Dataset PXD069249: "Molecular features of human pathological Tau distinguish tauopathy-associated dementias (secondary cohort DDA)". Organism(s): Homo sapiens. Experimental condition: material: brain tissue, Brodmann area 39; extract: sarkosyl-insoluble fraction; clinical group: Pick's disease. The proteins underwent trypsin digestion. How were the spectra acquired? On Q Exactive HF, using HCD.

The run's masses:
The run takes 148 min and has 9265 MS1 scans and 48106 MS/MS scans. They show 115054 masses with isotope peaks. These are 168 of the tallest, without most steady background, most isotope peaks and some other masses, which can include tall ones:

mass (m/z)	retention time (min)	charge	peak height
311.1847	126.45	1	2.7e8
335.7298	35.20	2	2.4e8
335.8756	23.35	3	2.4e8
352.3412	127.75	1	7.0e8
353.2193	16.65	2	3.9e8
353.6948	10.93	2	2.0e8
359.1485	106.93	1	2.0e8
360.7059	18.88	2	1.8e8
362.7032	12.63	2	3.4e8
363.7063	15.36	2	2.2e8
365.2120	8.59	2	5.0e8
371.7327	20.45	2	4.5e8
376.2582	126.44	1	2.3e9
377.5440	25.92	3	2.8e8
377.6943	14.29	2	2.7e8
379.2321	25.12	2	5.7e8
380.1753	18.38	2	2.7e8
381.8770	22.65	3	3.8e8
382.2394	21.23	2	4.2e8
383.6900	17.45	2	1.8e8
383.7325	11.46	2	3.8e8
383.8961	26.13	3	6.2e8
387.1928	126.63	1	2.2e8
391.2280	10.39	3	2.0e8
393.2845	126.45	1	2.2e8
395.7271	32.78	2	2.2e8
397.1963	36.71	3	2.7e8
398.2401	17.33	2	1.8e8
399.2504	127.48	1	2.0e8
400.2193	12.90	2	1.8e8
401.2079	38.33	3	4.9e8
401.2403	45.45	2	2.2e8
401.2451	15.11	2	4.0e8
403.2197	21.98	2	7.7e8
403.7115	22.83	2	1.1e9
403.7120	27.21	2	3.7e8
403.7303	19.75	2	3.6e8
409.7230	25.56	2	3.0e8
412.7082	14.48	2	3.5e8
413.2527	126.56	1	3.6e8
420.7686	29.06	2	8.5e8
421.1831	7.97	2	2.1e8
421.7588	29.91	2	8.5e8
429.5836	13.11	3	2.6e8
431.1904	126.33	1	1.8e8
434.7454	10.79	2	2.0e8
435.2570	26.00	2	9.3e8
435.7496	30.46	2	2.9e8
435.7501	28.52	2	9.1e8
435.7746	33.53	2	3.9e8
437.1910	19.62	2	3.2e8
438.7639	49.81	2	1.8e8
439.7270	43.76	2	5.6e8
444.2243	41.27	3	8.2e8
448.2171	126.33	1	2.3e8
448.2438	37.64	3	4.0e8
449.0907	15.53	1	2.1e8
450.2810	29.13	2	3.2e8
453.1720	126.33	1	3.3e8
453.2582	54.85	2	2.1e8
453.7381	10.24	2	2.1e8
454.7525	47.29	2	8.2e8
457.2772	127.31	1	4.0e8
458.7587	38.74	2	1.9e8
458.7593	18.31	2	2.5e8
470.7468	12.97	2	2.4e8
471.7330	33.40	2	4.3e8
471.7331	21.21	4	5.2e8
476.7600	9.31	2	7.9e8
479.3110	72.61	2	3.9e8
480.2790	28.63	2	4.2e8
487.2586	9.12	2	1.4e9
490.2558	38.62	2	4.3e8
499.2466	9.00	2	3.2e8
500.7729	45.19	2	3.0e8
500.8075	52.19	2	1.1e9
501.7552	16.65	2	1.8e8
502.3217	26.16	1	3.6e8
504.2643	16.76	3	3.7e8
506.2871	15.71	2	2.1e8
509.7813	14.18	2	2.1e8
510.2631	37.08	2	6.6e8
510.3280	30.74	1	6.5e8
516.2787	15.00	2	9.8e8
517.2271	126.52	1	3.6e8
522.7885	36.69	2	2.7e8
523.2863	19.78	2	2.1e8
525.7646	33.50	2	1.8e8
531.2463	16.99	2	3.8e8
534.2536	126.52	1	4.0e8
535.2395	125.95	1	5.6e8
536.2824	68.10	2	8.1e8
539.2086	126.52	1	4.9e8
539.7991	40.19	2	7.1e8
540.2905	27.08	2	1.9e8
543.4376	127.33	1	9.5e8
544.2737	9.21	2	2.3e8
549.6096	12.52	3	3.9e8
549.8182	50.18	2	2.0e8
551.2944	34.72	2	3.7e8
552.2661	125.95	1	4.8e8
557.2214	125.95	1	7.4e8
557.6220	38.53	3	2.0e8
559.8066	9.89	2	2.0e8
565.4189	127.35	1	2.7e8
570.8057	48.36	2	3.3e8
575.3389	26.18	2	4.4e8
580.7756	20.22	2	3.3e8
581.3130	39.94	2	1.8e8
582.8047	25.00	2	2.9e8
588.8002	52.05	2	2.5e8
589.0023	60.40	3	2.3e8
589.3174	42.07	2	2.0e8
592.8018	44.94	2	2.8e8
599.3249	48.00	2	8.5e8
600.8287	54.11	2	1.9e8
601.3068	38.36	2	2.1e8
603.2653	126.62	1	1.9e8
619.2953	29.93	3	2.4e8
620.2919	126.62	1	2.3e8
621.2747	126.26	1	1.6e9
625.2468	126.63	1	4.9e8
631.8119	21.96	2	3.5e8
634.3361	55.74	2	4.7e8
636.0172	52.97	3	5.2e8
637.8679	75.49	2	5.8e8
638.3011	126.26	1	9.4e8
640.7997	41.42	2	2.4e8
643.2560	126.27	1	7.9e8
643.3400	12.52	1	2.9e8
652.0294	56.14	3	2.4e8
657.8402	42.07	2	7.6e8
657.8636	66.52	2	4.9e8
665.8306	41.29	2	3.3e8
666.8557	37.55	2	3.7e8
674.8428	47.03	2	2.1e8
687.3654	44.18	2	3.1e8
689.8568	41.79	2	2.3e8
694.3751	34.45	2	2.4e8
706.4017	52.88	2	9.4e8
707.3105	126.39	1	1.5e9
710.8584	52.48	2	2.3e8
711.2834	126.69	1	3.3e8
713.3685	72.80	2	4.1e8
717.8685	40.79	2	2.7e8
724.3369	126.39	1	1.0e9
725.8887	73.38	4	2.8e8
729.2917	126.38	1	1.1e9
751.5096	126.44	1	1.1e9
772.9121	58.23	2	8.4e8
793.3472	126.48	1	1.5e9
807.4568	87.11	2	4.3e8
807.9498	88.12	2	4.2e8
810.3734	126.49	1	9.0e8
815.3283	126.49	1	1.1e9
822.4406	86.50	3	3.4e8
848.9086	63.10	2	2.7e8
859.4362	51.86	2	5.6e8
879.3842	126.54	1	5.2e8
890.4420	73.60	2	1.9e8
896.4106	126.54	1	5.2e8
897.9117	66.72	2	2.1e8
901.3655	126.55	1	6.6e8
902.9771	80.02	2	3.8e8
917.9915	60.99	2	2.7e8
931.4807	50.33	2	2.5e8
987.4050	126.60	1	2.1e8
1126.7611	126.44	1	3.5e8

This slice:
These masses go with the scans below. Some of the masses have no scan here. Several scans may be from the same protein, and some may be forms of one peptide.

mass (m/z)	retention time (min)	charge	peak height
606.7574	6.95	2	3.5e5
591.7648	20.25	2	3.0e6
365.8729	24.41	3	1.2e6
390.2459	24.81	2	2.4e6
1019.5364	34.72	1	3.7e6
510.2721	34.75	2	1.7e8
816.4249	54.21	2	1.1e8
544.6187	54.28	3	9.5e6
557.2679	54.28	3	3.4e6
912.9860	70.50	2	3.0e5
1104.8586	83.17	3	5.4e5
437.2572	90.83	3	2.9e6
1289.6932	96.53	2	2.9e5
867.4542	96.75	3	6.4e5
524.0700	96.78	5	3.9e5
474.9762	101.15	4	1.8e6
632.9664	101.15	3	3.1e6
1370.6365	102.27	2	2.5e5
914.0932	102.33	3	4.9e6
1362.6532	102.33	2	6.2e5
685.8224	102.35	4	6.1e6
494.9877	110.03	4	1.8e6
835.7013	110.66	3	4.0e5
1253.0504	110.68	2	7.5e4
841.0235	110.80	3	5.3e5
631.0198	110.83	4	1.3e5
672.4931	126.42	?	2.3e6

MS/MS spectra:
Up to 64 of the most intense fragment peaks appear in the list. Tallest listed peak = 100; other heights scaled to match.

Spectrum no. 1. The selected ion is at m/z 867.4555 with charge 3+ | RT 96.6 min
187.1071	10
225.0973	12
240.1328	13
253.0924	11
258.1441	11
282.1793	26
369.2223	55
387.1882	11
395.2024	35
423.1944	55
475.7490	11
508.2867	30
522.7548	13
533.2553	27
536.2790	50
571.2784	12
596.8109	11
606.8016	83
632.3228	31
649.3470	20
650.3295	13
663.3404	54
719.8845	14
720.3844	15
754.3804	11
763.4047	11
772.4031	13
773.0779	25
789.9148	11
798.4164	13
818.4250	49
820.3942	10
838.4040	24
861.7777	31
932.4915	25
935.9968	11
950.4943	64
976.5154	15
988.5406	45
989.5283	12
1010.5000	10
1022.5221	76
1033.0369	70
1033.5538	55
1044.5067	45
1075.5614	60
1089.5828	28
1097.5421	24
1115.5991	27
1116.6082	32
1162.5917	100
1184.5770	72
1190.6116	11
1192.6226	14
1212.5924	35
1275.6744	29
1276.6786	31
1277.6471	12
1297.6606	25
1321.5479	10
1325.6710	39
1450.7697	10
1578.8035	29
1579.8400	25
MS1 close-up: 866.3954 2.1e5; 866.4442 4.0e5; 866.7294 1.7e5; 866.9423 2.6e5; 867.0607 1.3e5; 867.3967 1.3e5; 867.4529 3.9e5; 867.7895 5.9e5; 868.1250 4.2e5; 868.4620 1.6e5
Possible sequences: no confident match

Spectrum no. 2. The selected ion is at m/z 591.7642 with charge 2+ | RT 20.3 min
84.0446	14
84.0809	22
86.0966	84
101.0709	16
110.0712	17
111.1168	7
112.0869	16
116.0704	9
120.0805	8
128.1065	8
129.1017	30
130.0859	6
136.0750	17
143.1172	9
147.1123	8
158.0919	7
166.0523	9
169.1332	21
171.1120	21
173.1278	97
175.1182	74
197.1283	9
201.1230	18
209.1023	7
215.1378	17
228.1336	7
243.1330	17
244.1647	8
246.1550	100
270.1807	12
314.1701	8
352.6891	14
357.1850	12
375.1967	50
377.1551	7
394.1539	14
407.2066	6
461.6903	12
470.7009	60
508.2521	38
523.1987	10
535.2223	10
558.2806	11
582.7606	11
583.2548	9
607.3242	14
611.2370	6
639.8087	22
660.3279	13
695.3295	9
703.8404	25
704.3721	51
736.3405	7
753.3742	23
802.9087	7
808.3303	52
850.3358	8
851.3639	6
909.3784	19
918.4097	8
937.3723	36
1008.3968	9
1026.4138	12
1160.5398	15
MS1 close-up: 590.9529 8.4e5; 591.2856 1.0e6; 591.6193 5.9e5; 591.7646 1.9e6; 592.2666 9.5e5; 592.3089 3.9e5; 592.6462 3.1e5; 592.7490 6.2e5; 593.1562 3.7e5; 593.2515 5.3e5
Possible sequences:
1) IEEELGDEAR + a sodium ion in place of a proton (+21.982 Da) (site open) [90%]
Peak labels: y2 (246.1550); immonium L/I (86.0966); y1 (175.1182); b7 (808.3303); y3 (375.1967); b8 (937.3723); a8 (909.3784); immonium R-NH3 (112.0869); b3 (394.1539); immonium E-H2O (84.0446); y6 (660.3279); y3-H2O (357.1850); p-H2O 2+ (582.7606); y9 2+ (535.2223); b4 (523.1987); p-NH3 2+ (583.2548); y8 (918.4097); y1-NH3 (158.0919)

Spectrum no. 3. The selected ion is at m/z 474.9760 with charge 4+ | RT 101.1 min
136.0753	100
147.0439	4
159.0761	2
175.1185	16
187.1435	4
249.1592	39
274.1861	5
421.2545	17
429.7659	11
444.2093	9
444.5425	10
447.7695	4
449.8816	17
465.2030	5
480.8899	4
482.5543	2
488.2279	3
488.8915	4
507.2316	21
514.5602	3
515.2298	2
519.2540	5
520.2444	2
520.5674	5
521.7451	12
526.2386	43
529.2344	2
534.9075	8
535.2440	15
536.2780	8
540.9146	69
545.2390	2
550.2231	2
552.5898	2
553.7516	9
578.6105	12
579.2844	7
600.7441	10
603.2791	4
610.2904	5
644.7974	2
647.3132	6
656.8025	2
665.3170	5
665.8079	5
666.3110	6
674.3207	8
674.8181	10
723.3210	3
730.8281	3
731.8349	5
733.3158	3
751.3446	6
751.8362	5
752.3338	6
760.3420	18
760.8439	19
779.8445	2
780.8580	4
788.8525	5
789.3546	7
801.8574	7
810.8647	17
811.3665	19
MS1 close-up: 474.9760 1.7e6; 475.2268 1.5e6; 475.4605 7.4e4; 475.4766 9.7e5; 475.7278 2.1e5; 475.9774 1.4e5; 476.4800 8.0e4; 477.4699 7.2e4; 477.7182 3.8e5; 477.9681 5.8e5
Possible sequences:
1) YITGDQLGALYQDFVR with a calcium ion in place of two protons (+37.947 Da); the site is not settled [90%]
Peak labels: immonium Y (136.0753); a2 (249.1592); y14 2+ isotope (811.3665); y13 2+ isotope (760.8439); y13 2+ (760.3420); y14 2+ (810.8647); y3 (421.2545); y1 (175.1185); y11 2+ isotope (674.8181); y9 2+ (553.7516); y11 2+ (674.3207); y14-H2O 2+ (801.8574); y13-NH3 2+ isotope (752.3338); y13-H2O 2+ (751.3446); y11-NH3 2+ isotope (666.3110); y10 2+ (610.2904); y13-NH3 2+ (751.8362); y12 2+ (731.8349); y11-NH3 2+ (665.8079); y2 (274.1861); y11-H2O 2+ (665.3170); y12-NH3 2+ (723.3210); TG internal (159.0761); y9-NH3 2+ (545.2390)

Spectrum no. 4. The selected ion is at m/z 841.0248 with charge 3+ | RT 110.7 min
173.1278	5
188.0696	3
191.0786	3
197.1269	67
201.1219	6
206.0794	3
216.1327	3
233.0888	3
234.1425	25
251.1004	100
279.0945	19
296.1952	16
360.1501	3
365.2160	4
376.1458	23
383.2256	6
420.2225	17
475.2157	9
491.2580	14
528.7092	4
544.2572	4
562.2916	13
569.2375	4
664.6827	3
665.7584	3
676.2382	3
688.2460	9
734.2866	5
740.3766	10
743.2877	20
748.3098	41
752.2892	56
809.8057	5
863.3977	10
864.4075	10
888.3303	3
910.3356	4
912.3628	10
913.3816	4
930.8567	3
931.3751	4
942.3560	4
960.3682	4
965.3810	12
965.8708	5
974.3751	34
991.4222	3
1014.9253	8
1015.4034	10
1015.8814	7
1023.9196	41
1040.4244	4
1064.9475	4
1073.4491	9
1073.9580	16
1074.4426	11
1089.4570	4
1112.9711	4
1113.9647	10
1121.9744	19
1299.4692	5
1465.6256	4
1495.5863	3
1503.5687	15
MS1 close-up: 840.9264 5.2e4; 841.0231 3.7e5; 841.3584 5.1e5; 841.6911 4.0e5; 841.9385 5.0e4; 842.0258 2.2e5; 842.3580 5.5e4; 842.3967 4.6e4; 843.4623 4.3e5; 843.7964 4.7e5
Possible sequences:
1) DYPVVSIEDPFDQDDWAAWSK, carrying a potassium ion in place of a proton (+37.956 Da) at an undetermined site [90%]
Peak labels: a2 (251.1004); PV internal (197.1269); y12 2+ (752.2892); y17 2+ (1023.9196); y16 2+ (974.3751); y2 (234.1425); b3 (376.1458); y12-H2O 2+ (743.2877); b2 (279.0945); y19 2+ (1121.9744); y3 (420.2225); y18 2+ isotope (1073.9580); PVV internal (296.1952); y12 (1503.5687); y4 (491.2580); y5 (562.2916); y16-H2O 2+ (965.3810); y7 isotope (864.4075); y17-NH3 2+ (1015.4034); y7 (863.3977); y18 2+ (1073.4491); b4 (475.2157); y17-H2O 2+ (1014.9253); SI internal (201.1219); PVVS internal (383.2256); y13 2+ (809.8057); SI-CO internal (173.1278); y16-NH3 2+ (965.8708); y9-NH3 (1089.4570); y19-H2O 2+ (1112.9711); y18-NH3 2+ (1064.9475); y15 2+ (930.8567); y2-H2O (216.1327); DPF internal (360.1501)

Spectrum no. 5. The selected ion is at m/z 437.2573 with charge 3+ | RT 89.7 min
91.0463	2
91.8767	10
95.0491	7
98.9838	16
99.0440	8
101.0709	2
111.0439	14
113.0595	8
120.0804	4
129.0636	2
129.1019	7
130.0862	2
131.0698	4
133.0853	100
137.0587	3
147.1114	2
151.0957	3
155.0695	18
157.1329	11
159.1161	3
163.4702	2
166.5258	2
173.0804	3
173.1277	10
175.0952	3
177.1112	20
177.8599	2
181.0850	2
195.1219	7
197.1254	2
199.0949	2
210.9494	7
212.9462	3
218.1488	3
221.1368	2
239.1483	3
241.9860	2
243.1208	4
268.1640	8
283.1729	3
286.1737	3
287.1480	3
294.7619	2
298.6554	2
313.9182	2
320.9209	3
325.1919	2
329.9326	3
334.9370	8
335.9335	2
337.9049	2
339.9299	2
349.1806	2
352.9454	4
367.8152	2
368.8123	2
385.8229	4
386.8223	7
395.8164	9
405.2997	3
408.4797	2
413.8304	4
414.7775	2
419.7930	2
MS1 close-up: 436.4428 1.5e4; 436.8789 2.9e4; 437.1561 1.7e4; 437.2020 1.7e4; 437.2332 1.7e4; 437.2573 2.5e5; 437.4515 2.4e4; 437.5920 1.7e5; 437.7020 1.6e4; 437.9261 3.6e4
Possible sequences: no peptide assigned

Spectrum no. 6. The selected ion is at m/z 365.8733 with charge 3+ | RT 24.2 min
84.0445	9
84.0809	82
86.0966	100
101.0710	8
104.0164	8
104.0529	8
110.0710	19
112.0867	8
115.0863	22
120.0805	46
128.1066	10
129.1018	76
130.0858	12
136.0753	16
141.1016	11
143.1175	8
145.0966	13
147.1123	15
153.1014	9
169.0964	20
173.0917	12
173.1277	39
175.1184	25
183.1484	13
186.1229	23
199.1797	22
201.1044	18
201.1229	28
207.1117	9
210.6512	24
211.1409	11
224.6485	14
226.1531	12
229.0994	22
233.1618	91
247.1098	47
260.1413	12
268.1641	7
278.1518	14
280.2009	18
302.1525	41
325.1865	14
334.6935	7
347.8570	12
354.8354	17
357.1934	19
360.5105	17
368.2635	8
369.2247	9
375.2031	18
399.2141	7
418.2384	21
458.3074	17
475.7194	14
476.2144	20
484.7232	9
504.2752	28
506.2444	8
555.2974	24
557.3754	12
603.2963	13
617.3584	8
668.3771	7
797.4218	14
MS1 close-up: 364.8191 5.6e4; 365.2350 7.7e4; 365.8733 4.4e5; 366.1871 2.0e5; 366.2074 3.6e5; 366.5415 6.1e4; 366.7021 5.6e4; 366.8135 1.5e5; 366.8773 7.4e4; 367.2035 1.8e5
Possible sequences: no peptide assigned

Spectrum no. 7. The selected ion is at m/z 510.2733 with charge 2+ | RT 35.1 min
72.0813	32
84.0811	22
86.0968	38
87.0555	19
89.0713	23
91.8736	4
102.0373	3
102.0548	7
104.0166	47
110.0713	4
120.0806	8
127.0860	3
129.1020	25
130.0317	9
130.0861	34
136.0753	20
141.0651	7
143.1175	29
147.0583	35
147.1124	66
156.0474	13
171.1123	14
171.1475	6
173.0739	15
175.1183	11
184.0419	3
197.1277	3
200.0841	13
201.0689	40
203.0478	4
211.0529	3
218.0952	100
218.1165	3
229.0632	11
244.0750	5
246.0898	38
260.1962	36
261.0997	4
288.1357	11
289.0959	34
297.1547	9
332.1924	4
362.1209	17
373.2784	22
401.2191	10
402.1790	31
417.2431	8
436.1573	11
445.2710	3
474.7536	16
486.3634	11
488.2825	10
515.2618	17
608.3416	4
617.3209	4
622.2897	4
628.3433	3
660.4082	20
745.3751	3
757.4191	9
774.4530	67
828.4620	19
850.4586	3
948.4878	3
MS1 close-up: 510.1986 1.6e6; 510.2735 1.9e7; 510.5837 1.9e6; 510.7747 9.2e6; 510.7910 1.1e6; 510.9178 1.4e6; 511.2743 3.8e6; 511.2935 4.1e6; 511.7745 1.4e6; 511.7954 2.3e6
Possible sequences:
1) AC[+71.0371]NC[+71.0371]LLLK [99%]
Peak labels: a2 (218.0952); y6 (774.4530); y1 (147.1124); b2 (246.0898); immonium L/I (86.0968); y2 (260.1962); C[+71.0371]N internal (289.0959); y1-NH3 (130.0861); NC[+71.0371]L internal (402.1790); y1-H2O (129.1020); immonium K-NH3 (84.0811); y3 (373.2784); y5 (660.4082); immonium N (87.0555); NC[+71.0371]LL internal (515.2618); y7 2+ (474.7536); y4 (486.3634); C[+71.0371]L internal (288.1357); C[+71.0371]LL internal (401.2191); y6-NH3 (757.4191); C[+71.0371]N-CO internal (261.0997); y7 (948.4878)

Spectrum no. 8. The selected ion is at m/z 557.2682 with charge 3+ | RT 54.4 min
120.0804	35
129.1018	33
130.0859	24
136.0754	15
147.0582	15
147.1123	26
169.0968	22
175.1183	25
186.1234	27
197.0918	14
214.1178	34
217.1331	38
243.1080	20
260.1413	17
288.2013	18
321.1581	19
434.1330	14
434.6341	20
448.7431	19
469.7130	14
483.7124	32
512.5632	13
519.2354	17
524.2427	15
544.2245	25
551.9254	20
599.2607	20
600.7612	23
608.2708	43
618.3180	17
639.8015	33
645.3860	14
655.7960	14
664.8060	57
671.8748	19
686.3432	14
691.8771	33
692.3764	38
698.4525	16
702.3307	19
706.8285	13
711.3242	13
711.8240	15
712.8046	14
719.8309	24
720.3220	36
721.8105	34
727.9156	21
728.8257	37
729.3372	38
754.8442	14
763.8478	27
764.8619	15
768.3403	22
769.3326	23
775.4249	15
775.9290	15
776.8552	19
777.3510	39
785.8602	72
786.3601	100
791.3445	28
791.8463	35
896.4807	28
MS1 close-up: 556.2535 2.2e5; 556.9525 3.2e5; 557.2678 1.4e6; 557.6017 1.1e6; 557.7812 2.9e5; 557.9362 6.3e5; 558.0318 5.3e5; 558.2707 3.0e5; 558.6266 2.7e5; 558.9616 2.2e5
Possible sequences:
1) VNQIGSVTEAIQAC[+71.0371]K, carrying a calcium ion in place of two protons (+37.947 Da) at an undetermined site [30%]
Peak labels: y14 2+ isotope (786.3601); y14 2+ (785.8602); y12 2+ (664.8060); y11 2+ (608.2708); y14-NH3 2+ (777.3510); y13-NH3 2+ (720.3220); b2 (214.1178); y1-H2O (129.1018); a2 (186.1234); y1 (147.1123); y13-H2O 2+ (719.8309); y1-NH3 (130.0859); y11-H2O 2+ (599.2607); y14-H2O 2+ (776.8552); y2 (321.1581); y14 3+ (524.2427); b2-NH3 (197.0918)

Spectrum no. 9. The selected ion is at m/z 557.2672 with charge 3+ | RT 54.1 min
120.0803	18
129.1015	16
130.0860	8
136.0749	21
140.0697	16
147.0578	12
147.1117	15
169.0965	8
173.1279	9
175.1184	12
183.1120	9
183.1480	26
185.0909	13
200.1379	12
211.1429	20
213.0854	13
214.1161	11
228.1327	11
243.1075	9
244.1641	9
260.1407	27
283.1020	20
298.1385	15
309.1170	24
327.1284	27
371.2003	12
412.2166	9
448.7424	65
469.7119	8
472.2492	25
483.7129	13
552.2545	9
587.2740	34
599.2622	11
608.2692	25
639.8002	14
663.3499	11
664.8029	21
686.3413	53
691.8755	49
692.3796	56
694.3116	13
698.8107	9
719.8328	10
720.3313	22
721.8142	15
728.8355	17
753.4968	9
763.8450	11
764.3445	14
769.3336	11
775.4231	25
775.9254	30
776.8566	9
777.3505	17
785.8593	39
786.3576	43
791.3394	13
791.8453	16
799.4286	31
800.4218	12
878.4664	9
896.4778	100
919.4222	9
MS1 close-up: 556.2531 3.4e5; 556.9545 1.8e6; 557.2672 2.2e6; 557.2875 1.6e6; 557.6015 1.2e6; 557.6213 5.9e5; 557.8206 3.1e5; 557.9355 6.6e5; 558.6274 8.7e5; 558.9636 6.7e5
Possible sequences:
1) VNQIGSVTEAIQAC[+71.0371]K and a calcium ion in place of two protons (+37.947 Da), position not fixed by the fragments [30%]
Peak labels: y14 2+ isotope (786.3576); y14 2+ (785.8593); b8 (799.4286); y11 2+ (608.2692); y13-NH3 2+ (720.3313); y12 2+ (664.8029); y13 2+ (728.8355); y14-NH3 2+ (777.3505); y1-H2O (129.1015); y1 (147.1117); b2 (214.1161); y11-H2O 2+ (599.2622); y13-H2O 2+ (719.8328); y14-H2O 2+ (776.8566); y1-NH3 (130.0860)

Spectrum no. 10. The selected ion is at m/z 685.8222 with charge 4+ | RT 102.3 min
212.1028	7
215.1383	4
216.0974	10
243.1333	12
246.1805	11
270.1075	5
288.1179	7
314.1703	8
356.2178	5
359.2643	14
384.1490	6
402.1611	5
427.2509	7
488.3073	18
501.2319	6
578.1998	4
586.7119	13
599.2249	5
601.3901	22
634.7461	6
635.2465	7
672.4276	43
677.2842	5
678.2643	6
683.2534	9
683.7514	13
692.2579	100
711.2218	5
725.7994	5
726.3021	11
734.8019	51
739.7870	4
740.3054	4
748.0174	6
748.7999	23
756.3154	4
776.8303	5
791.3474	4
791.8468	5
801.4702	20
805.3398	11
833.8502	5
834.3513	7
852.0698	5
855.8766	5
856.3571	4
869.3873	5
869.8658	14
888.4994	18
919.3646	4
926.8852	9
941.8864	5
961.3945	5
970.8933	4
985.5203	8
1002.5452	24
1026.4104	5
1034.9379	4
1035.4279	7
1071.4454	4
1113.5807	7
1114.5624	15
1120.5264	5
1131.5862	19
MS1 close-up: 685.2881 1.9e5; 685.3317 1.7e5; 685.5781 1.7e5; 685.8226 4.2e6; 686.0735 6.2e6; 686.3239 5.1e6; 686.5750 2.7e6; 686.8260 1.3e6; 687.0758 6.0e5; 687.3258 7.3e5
Possible sequences:
1) DATNVGDEGGFAPNILENSEALELVK plus a calcium ion in place of two protons (+37.947 Da), site not determined [90%]
Peak labels: y6 (672.4276); y9 (1002.5452); y5 (601.3901); y7 (801.4702); y10 (1131.5862); y8 (888.4994); y4 (488.3073); y10-NH3 (1114.5624); y3 (359.2643); y2 (246.1805); EAL internal (314.1703); y9-NH3 (985.5203); b3 (288.1179); ALEL internal (427.2509); y10-H2O (1113.5807); b5 (501.2319); b4-H2O (384.1490); b7 (711.2218); ILE internal (356.2178); b4 (402.1611); b3-H2O (270.1075); y21 2+ (1120.5264)

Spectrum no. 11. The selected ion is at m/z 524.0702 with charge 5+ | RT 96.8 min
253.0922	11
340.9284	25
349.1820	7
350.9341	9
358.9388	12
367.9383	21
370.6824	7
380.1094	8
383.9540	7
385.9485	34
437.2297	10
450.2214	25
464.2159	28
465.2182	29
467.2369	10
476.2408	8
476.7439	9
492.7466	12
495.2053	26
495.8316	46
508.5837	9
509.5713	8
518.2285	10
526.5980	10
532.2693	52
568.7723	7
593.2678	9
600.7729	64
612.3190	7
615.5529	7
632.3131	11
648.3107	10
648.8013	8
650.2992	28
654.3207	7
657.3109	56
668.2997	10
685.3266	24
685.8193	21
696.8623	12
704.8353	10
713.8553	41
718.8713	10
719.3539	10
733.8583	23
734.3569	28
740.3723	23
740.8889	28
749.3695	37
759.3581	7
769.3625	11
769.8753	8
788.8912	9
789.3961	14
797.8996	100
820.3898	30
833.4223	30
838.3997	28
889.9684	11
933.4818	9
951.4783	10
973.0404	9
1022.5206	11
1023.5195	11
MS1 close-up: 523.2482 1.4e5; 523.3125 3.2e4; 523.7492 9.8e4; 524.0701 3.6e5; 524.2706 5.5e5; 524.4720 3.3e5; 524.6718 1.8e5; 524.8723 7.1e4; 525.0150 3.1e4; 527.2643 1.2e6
Possible sequences:
1) AVDHINSTIAPALISSGLSVVEQEK and a calcium ion in place of two protons (+37.947 Da), position not fixed by the fragments [40%]
Peak labels: y15 2+ (797.8996); y11 2+ (600.7729); y12 2+ (657.3109); y13 2+ (713.8553); y14 2+ (749.3695); y16 2+ (833.4223); b8-H2O (820.3898); b8 (838.3997); y14-H2O 2+ (740.3723); y15-NH3 2+ (789.3961); y17 2+ (889.9684); b10 isotope (1023.5195); DH internal (253.0922); b6-H2O (632.3131); b10 (1022.5206); y13-H2O 2+ (704.8353); b7-H2O (719.3539); b9-H2O 2+ (467.2369); y12-H2O 2+ (648.3107); b9 (951.4783); y15-H2O 2+ (788.8912); b9 2+ isotope (476.7439); b9-H2O (933.4818); y12-NH3 2+ (648.8013); b9 2+ (476.2408)

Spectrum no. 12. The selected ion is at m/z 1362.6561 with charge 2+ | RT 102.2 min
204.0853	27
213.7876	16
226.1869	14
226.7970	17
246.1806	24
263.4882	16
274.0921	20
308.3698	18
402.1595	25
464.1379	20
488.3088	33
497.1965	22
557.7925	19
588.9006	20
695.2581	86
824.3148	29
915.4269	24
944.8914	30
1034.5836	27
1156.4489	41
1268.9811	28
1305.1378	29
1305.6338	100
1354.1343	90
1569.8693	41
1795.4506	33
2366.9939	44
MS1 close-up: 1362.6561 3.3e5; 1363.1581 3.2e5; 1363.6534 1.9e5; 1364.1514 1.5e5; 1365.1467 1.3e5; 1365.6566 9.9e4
Possible sequences:
1) DATNVGDEGGFAPNILENSEALELVK plus a sodium ion in place of a proton (+21.982 Da), site not determined [40%]
Peak labels: p-NH3 2+ (1354.1343); b7 (695.2581); b12 (1156.4489); y4 (488.3088); y25 2+ (1305.1378); b4 (402.1595); y2 (246.1806)

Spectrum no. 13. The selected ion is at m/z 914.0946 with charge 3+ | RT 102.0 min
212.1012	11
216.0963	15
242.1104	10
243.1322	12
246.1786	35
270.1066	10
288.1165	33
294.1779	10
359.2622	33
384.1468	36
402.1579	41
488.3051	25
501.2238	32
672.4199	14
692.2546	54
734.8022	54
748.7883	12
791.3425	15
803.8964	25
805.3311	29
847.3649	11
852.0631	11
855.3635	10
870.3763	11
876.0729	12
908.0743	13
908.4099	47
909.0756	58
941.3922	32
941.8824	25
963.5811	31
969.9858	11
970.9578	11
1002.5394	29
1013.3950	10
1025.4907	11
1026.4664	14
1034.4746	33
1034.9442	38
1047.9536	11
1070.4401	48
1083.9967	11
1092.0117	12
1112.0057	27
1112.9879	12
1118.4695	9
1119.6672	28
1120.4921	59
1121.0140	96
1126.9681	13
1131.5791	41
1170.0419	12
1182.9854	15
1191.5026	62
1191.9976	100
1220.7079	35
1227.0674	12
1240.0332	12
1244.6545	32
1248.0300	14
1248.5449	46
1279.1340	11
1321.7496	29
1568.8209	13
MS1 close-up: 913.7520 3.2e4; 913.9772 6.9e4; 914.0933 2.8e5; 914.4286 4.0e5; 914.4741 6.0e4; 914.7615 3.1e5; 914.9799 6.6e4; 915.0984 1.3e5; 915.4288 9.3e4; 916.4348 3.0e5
The same neutral mass and time as scan 10, whose b4, b5, y2, y3, y4, y6, y9 and y10 recur. So this is probably the same peptide, though this scan can't settle it alone.
Possible sequences: no peptide assigned

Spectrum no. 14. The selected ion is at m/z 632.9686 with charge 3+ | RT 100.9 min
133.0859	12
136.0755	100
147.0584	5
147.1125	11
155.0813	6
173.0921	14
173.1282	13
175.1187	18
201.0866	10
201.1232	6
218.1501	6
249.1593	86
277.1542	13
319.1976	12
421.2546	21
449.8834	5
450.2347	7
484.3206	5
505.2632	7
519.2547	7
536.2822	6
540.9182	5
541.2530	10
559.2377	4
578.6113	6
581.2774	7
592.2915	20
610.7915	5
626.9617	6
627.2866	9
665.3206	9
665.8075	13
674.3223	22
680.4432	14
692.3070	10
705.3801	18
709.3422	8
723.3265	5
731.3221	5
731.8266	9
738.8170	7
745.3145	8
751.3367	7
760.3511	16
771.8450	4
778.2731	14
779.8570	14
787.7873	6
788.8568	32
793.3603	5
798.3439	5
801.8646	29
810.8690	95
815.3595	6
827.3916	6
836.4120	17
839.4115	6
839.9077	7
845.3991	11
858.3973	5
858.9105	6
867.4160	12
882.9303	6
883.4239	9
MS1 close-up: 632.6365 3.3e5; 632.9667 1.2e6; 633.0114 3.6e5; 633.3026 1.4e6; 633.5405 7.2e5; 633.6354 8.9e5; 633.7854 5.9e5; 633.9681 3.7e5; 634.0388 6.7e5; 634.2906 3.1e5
The same neutral mass as scan 3, in a different charge state and at about the same time. A modification may sit on another residue here, which would move the fragments between the two sites. Shared peaks include scan 3's y1, y3, y13 2+ and y14 2+.
Possible sequences:
1) YITGDQLGALYQDFVR with a potassium ion in place of a proton (+37.956 Da) (unlocalised) [90%]
Peak labels: immonium Y (136.0755); y14 2+ (810.8690); a2 (249.1593); y14-H2O 2+ (801.8646); y3 (421.2546); y1 (175.1187); y13 2+ (760.3511); b2 (277.1542); y15 2+ (867.4160); p-NH3 3+ (627.2866); y4-NH3 (519.2547); y4 (536.2822); p-H2O 3+ (626.9617); y15 3+ (578.6113); y12-NH3 2+ (723.3265); y14 3+ (540.9182)

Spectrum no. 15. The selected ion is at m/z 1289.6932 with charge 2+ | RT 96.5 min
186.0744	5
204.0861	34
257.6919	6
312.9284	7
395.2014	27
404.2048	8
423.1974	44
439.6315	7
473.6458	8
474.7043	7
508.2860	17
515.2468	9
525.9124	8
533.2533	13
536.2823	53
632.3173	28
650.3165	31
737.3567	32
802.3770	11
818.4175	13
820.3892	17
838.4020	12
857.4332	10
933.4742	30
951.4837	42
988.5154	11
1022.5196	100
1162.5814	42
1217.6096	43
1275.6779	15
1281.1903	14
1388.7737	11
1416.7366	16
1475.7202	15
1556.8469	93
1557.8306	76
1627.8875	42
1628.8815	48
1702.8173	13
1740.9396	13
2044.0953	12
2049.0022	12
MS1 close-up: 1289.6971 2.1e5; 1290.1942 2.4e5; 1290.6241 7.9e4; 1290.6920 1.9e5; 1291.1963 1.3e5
Possible sequences:
1) AVDHINSTIAPALISSGLSVVEQEK [99%]
Peak labels: b10 (1022.5196); y15 (1556.8469); b5 (536.2823); y16 isotope (1628.8815); b4 (423.1974); y16 (1627.8875); b9 (951.4837); y11 (1162.5814); b7 (737.3567); b6 (650.3165); b9-H2O (933.4742); y5 (632.3173); a4 (395.2014); a5 (508.2860); b8-H2O (820.3892); y12 (1275.6779); p-NH3 2+ (1281.1903); y4 (533.2533); y7 (818.4175); y17 (1740.9396); b8 (838.4020); y9 (988.5154); y13 (1388.7737); y4-H2O (515.2468); y3 (404.2048)

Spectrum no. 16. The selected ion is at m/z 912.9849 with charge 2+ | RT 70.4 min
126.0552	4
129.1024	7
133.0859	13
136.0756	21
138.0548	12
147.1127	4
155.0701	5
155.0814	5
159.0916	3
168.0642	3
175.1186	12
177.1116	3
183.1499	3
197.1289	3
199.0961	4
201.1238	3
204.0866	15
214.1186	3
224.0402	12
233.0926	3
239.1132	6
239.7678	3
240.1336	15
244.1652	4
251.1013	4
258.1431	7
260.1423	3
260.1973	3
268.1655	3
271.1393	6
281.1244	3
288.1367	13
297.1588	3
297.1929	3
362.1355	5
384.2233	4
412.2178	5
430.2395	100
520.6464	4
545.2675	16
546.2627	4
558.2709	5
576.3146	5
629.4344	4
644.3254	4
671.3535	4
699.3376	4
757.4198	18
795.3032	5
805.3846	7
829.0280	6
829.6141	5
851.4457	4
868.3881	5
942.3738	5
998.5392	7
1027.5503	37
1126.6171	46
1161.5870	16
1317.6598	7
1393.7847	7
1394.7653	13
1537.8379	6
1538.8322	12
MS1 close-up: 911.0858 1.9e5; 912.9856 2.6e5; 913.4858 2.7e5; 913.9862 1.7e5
Possible sequences:
1) LC[+71.0371]SGPGIVGNVLVDPSAR [99%]
Peak labels: y4 (430.2395); y11 (1126.6171); y10 (1027.5503); y7 (757.4198); y5 (545.2675); b2 (288.1367); y1 (175.1186); y14 (1393.7847); y16 (1537.8379); VGN internal (271.1393); GP internal (155.0814); IVGN internal (384.2233); y6 (644.3254); a7 (671.3535); b7 (699.3376); a2 (260.1423); PGI internal (268.1655); NV internal (214.1186)

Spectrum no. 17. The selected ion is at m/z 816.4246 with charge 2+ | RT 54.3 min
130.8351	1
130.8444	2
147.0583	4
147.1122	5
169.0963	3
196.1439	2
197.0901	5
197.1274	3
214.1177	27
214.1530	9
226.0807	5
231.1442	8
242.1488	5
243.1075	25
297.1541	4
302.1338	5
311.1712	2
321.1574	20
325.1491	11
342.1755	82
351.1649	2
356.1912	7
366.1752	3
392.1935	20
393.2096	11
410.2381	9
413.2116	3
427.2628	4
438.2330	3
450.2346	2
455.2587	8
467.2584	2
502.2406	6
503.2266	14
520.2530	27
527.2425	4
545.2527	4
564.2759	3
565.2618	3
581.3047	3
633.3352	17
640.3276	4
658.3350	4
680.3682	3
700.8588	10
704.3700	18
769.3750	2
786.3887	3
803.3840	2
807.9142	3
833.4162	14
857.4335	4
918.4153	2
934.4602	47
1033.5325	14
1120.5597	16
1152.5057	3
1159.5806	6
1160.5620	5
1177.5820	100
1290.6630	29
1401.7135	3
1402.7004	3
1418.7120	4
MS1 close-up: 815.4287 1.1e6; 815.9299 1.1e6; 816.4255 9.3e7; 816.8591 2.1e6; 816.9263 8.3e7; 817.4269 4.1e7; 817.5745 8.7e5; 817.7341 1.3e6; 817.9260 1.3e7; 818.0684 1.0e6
Possible sequences:
1) VNQIGSVTEAIQAC[+71.0371]K [99%]
Peak labels: y11 (1177.5820); b3 (342.1755); y8 (934.4602); y12 (1290.6630); b2 (214.1177); y4 (520.2530); NQ internal (243.1075); y3 (392.1935); y2 (321.1574); y6 (704.3700); y5 (633.3352); y10 (1120.5597); y9 (1033.5325); y4-NH3 (503.2266); y7 (833.4162); b3-NH3 (325.1491); y13-H2O 2+ (700.8588); QI-CO internal (214.1530); b4 (455.2587); NQI internal (356.1912); y4-H2O (502.2406); y11-H2O (1159.5806); QI internal (242.1488); b2-NH3 (197.0901); TEA internal (302.1338); y11-NH3 (1160.5620); y1 (147.1122); a4 (427.2628); y13 (1418.7120); p-NH3 2+ (807.9142); b7-H2O (680.3682); b4-NH3 (438.2330); b6-H2O (581.3047); NQIG internal (413.2116)

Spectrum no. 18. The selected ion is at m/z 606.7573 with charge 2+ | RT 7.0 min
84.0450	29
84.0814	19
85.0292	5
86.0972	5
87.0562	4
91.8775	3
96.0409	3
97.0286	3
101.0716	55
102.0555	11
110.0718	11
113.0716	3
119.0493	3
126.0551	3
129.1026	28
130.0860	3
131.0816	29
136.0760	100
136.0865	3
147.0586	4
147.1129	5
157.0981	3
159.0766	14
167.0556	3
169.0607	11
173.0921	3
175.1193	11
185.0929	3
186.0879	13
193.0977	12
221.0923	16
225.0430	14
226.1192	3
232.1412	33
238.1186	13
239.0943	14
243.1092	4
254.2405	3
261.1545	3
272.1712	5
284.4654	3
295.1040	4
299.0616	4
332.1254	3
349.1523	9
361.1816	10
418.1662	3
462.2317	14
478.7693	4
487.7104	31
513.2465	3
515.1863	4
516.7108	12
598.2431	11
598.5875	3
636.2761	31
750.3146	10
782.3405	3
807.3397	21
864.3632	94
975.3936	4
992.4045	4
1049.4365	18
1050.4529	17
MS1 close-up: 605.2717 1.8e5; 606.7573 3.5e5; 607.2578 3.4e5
Possible sequences:
1) YGQGGNC[+71.0371]TEGR [99%]
Peak labels: immonium Y (136.0760); y8 (864.3632); immonium Q (101.0716); y2 (232.1412); y9-H2O 2+ (487.7104); y5 (636.2761); immonium E-H2O (84.0450); y7 (807.3397); y10 (1049.4365); b2 (221.0923); y4 (462.2317); GQ internal (186.0879); a2 (193.0977); y10-NH3 2+ (516.7108); p-NH3 2+ (598.2431); immonium E (102.0555); y1 (175.1193); y6 (750.3146); y3 (361.1816); b3 (349.1523); GQG internal (243.1092); y9-NH3 (975.3936); y9 (992.4045); immonium N (87.0562); b3-NH3 (332.1254)

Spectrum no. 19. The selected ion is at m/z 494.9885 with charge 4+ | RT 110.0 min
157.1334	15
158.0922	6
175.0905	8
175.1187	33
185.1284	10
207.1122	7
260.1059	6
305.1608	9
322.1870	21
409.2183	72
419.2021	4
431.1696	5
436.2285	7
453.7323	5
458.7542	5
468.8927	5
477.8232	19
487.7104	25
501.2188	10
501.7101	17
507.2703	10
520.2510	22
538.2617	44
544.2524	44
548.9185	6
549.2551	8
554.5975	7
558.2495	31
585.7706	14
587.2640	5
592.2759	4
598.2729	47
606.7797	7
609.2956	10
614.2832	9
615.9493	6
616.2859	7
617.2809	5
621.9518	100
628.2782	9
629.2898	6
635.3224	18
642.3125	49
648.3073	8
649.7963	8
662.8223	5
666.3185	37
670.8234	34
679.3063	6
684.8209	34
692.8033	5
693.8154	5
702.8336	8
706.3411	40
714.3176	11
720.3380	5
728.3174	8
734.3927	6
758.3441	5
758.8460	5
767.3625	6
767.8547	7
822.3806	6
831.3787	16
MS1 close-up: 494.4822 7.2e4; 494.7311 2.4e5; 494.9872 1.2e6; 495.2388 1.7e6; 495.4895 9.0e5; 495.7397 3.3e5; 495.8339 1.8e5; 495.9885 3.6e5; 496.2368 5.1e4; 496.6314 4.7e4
Possible sequences: none found

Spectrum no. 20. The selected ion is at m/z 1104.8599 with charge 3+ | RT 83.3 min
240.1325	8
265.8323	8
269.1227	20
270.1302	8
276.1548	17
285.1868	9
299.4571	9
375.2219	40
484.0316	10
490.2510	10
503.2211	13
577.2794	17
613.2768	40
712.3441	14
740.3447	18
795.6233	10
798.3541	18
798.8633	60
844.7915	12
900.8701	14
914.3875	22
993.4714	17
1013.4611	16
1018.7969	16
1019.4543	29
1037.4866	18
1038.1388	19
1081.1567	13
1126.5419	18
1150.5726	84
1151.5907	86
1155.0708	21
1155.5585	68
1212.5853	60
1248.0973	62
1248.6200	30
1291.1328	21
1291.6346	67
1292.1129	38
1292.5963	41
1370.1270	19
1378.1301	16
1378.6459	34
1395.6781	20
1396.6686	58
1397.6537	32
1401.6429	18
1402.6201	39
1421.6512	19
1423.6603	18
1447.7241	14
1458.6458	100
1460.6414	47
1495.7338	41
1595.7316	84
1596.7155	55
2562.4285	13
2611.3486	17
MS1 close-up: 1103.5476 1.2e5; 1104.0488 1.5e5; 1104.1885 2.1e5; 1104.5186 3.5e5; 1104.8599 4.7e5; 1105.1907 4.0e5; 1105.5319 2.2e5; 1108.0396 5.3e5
Possible sequences:
1) SLGPNSC[+71.0371]SANGPGLYLIHGPNLYC[+71.0371]YSDVEK at M+2 [75%]
2) SLGPNSC[+71.0371]SAN[+0.9840]GPGLYLIHGPNLYC[+71.0371]YSDVEK at M+1 [15%]
Peak labels (top candidate): y12 (1458.6458); y13 (1595.7316); y23 2+ isotope (1291.6346); y3 (375.2219); b26-NH3 2+ (1402.6201); y7 (914.3875); y20 2+ (1155.0708); y23 2+ (1291.1328); GPN internal (269.1227); y25 2+ (1421.6512); y19 2+ (1126.5419); y11 (1401.6429); y13 2+ (798.3541); y6 (740.3447); y2 (276.1548); y5 (577.2794); y24 2+ (1378.1301); y4 (490.2510); b3-H2O (240.1325)

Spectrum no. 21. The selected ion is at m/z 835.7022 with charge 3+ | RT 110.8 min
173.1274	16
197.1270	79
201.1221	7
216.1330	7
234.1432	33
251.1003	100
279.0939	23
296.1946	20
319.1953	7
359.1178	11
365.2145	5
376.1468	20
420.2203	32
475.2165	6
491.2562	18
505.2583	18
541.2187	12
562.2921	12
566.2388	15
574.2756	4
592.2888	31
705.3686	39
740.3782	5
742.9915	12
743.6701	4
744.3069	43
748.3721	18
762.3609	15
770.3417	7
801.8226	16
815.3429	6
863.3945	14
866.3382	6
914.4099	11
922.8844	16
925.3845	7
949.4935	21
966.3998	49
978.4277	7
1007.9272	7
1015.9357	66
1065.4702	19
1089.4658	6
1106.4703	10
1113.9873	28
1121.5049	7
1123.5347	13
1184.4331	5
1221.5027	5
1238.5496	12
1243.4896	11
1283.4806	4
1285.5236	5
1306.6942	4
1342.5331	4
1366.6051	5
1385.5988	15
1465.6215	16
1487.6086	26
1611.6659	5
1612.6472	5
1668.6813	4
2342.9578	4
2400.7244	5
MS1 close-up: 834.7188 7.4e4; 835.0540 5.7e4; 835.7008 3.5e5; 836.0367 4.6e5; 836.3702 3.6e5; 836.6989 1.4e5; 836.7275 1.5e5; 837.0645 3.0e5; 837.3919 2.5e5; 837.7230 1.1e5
Compared with scan 4, this peptide measures about 15.97 Da lighter. Recurring here: that scan's b2, b3, b4, y2, y3, y4, y5 and y7. Shifted by that mass, divided by the ion's charge: that scan's y12 to 1487.6086, y12 2+ to 744.3069, y13 2+ to 801.8226, y15 2+ to 922.8844, y16 2+ to 966.3998.
Possible sequences:
1) DYPVVSIEDPFDQDDWAAWSK, carrying a sodium ion in place of a proton (+21.982 Da) at an undetermined site [90%]
Peak labels: a2 (251.1003); PV internal (197.1270); y17 2+ (1015.9357); y16 2+ (966.3998); y12 2+ (744.3069); y2 (234.1432); y3 (420.2203); y19 2+ (1113.9873); y12 (1487.6086); b2 (279.0939); PVV internal (296.1946); b3 (376.1468); y18 2+ (1065.4702); y4 (491.2562); y6 (748.3721); y13 2+ (801.8226); SI-CO internal (173.1274); y15 2+ (922.8844); y7 (863.3945); y5 (562.2921); y10 (1243.4896); QDD internal (359.1178); y9 (1106.4703); SI internal (201.1221); y2-H2O (216.1330); y8 (978.4277); b4 (475.2165); y14 2+ (866.3382); y9-NH3 (1089.4658); b5 (574.2756)

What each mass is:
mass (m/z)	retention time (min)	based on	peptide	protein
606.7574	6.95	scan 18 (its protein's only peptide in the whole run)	YGQGGNC[+71.0371]TEGR	SCRN3 (rests on one peptide)
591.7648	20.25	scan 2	IEEELGDEAR with a sodium ion in place of a proton (+21.982 Da); the site is not settled	ENO2
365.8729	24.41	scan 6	unknown	-
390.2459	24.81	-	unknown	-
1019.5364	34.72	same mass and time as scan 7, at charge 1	AC[+71.0371]NC[+71.0371]LLLK	ENO2 (or a close relative)
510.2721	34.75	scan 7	AC[+71.0371]NC[+71.0371]LLLK	ENO2 (or a close relative)
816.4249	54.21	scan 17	VNQIGSVTEAIQAC[+71.0371]K	ENO2
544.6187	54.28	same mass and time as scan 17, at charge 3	VNQIGSVTEAIQAC[+71.0371]K	ENO2
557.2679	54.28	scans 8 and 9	VNQIGSVTEAIQAC[+71.0371]K with a calcium ion in place of two protons (+37.947 Da); the site is not settled (only a guess)	ENO2, if the peptide is right
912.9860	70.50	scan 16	LC[+71.0371]SGPGIVGNVLVDPSAR	GMPPB
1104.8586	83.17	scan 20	SLGPNSC[+71.0371]SANGPGLYLIHGPNLYC[+71.0371]YSDVEK at M+2 (uncertain)	HPX
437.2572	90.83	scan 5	unknown	-
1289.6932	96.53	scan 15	AVDHINSTIAPALISSGLSVVEQEK	ENO2
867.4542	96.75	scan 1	unknown	-
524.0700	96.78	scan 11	AVDHINSTIAPALISSGLSVVEQEK, carrying a calcium ion in place of two protons (+37.947 Da) at an undetermined site (only a guess)	ENO2, if the peptide is right
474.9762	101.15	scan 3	YITGDQLGALYQDFVR, carrying a calcium ion in place of two protons (+37.947 Da) at an undetermined site	ENO2
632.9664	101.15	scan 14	YITGDQLGALYQDFVR with a potassium ion in place of a proton (+37.956 Da) (unlocalised)	ENO2
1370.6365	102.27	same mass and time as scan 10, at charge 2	DATNVGDEGGFAPNILENSEALELVK with a calcium ion in place of two protons (+37.947 Da); the site is not settled	ENO2
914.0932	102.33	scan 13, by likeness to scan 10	DATNVGDEGGFAPNILENSEALELVK, carrying a calcium ion in place of two protons (+37.947 Da) at an undetermined site	ENO2
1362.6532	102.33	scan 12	DATNVGDEGGFAPNILENSEALELVK plus a sodium ion in place of a proton (+21.982 Da), site not determined (only a guess)	ENO2, if the peptide is right
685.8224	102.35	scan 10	DATNVGDEGGFAPNILENSEALELVK, carrying a calcium ion in place of two protons (+37.947 Da) at an undetermined site	ENO2
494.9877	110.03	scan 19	unknown	-
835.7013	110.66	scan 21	DYPVVSIEDPFDQDDWAAWSK plus a sodium ion in place of a proton (+21.982 Da), site not determined	ENO2
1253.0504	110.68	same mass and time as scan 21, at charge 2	DYPVVSIEDPFDQDDWAAWSK with a sodium ion in place of a proton (+21.982 Da) (unlocalised)	ENO2
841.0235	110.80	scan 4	DYPVVSIEDPFDQDDWAAWSK with a potassium ion in place of a proton (+37.956 Da) (unlocalised)	ENO2
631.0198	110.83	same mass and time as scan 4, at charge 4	DYPVVSIEDPFDQDDWAAWSK plus a potassium ion in place of a proton (+37.956 Da), site not determined	ENO2
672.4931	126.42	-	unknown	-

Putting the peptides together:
- Scans 2, 3, 4, 7, 10, 14, 15, 17 and 21: 7 peptides of Gamma-enolase (ENO2, P09104). These scans cover residues 65-89, 203-228, 270-306, 336-358 and 413-422 of its 434 residues. 1 of the peptides could also come from a close relative. Scans 8, 9, 11 and 12 may belong here too.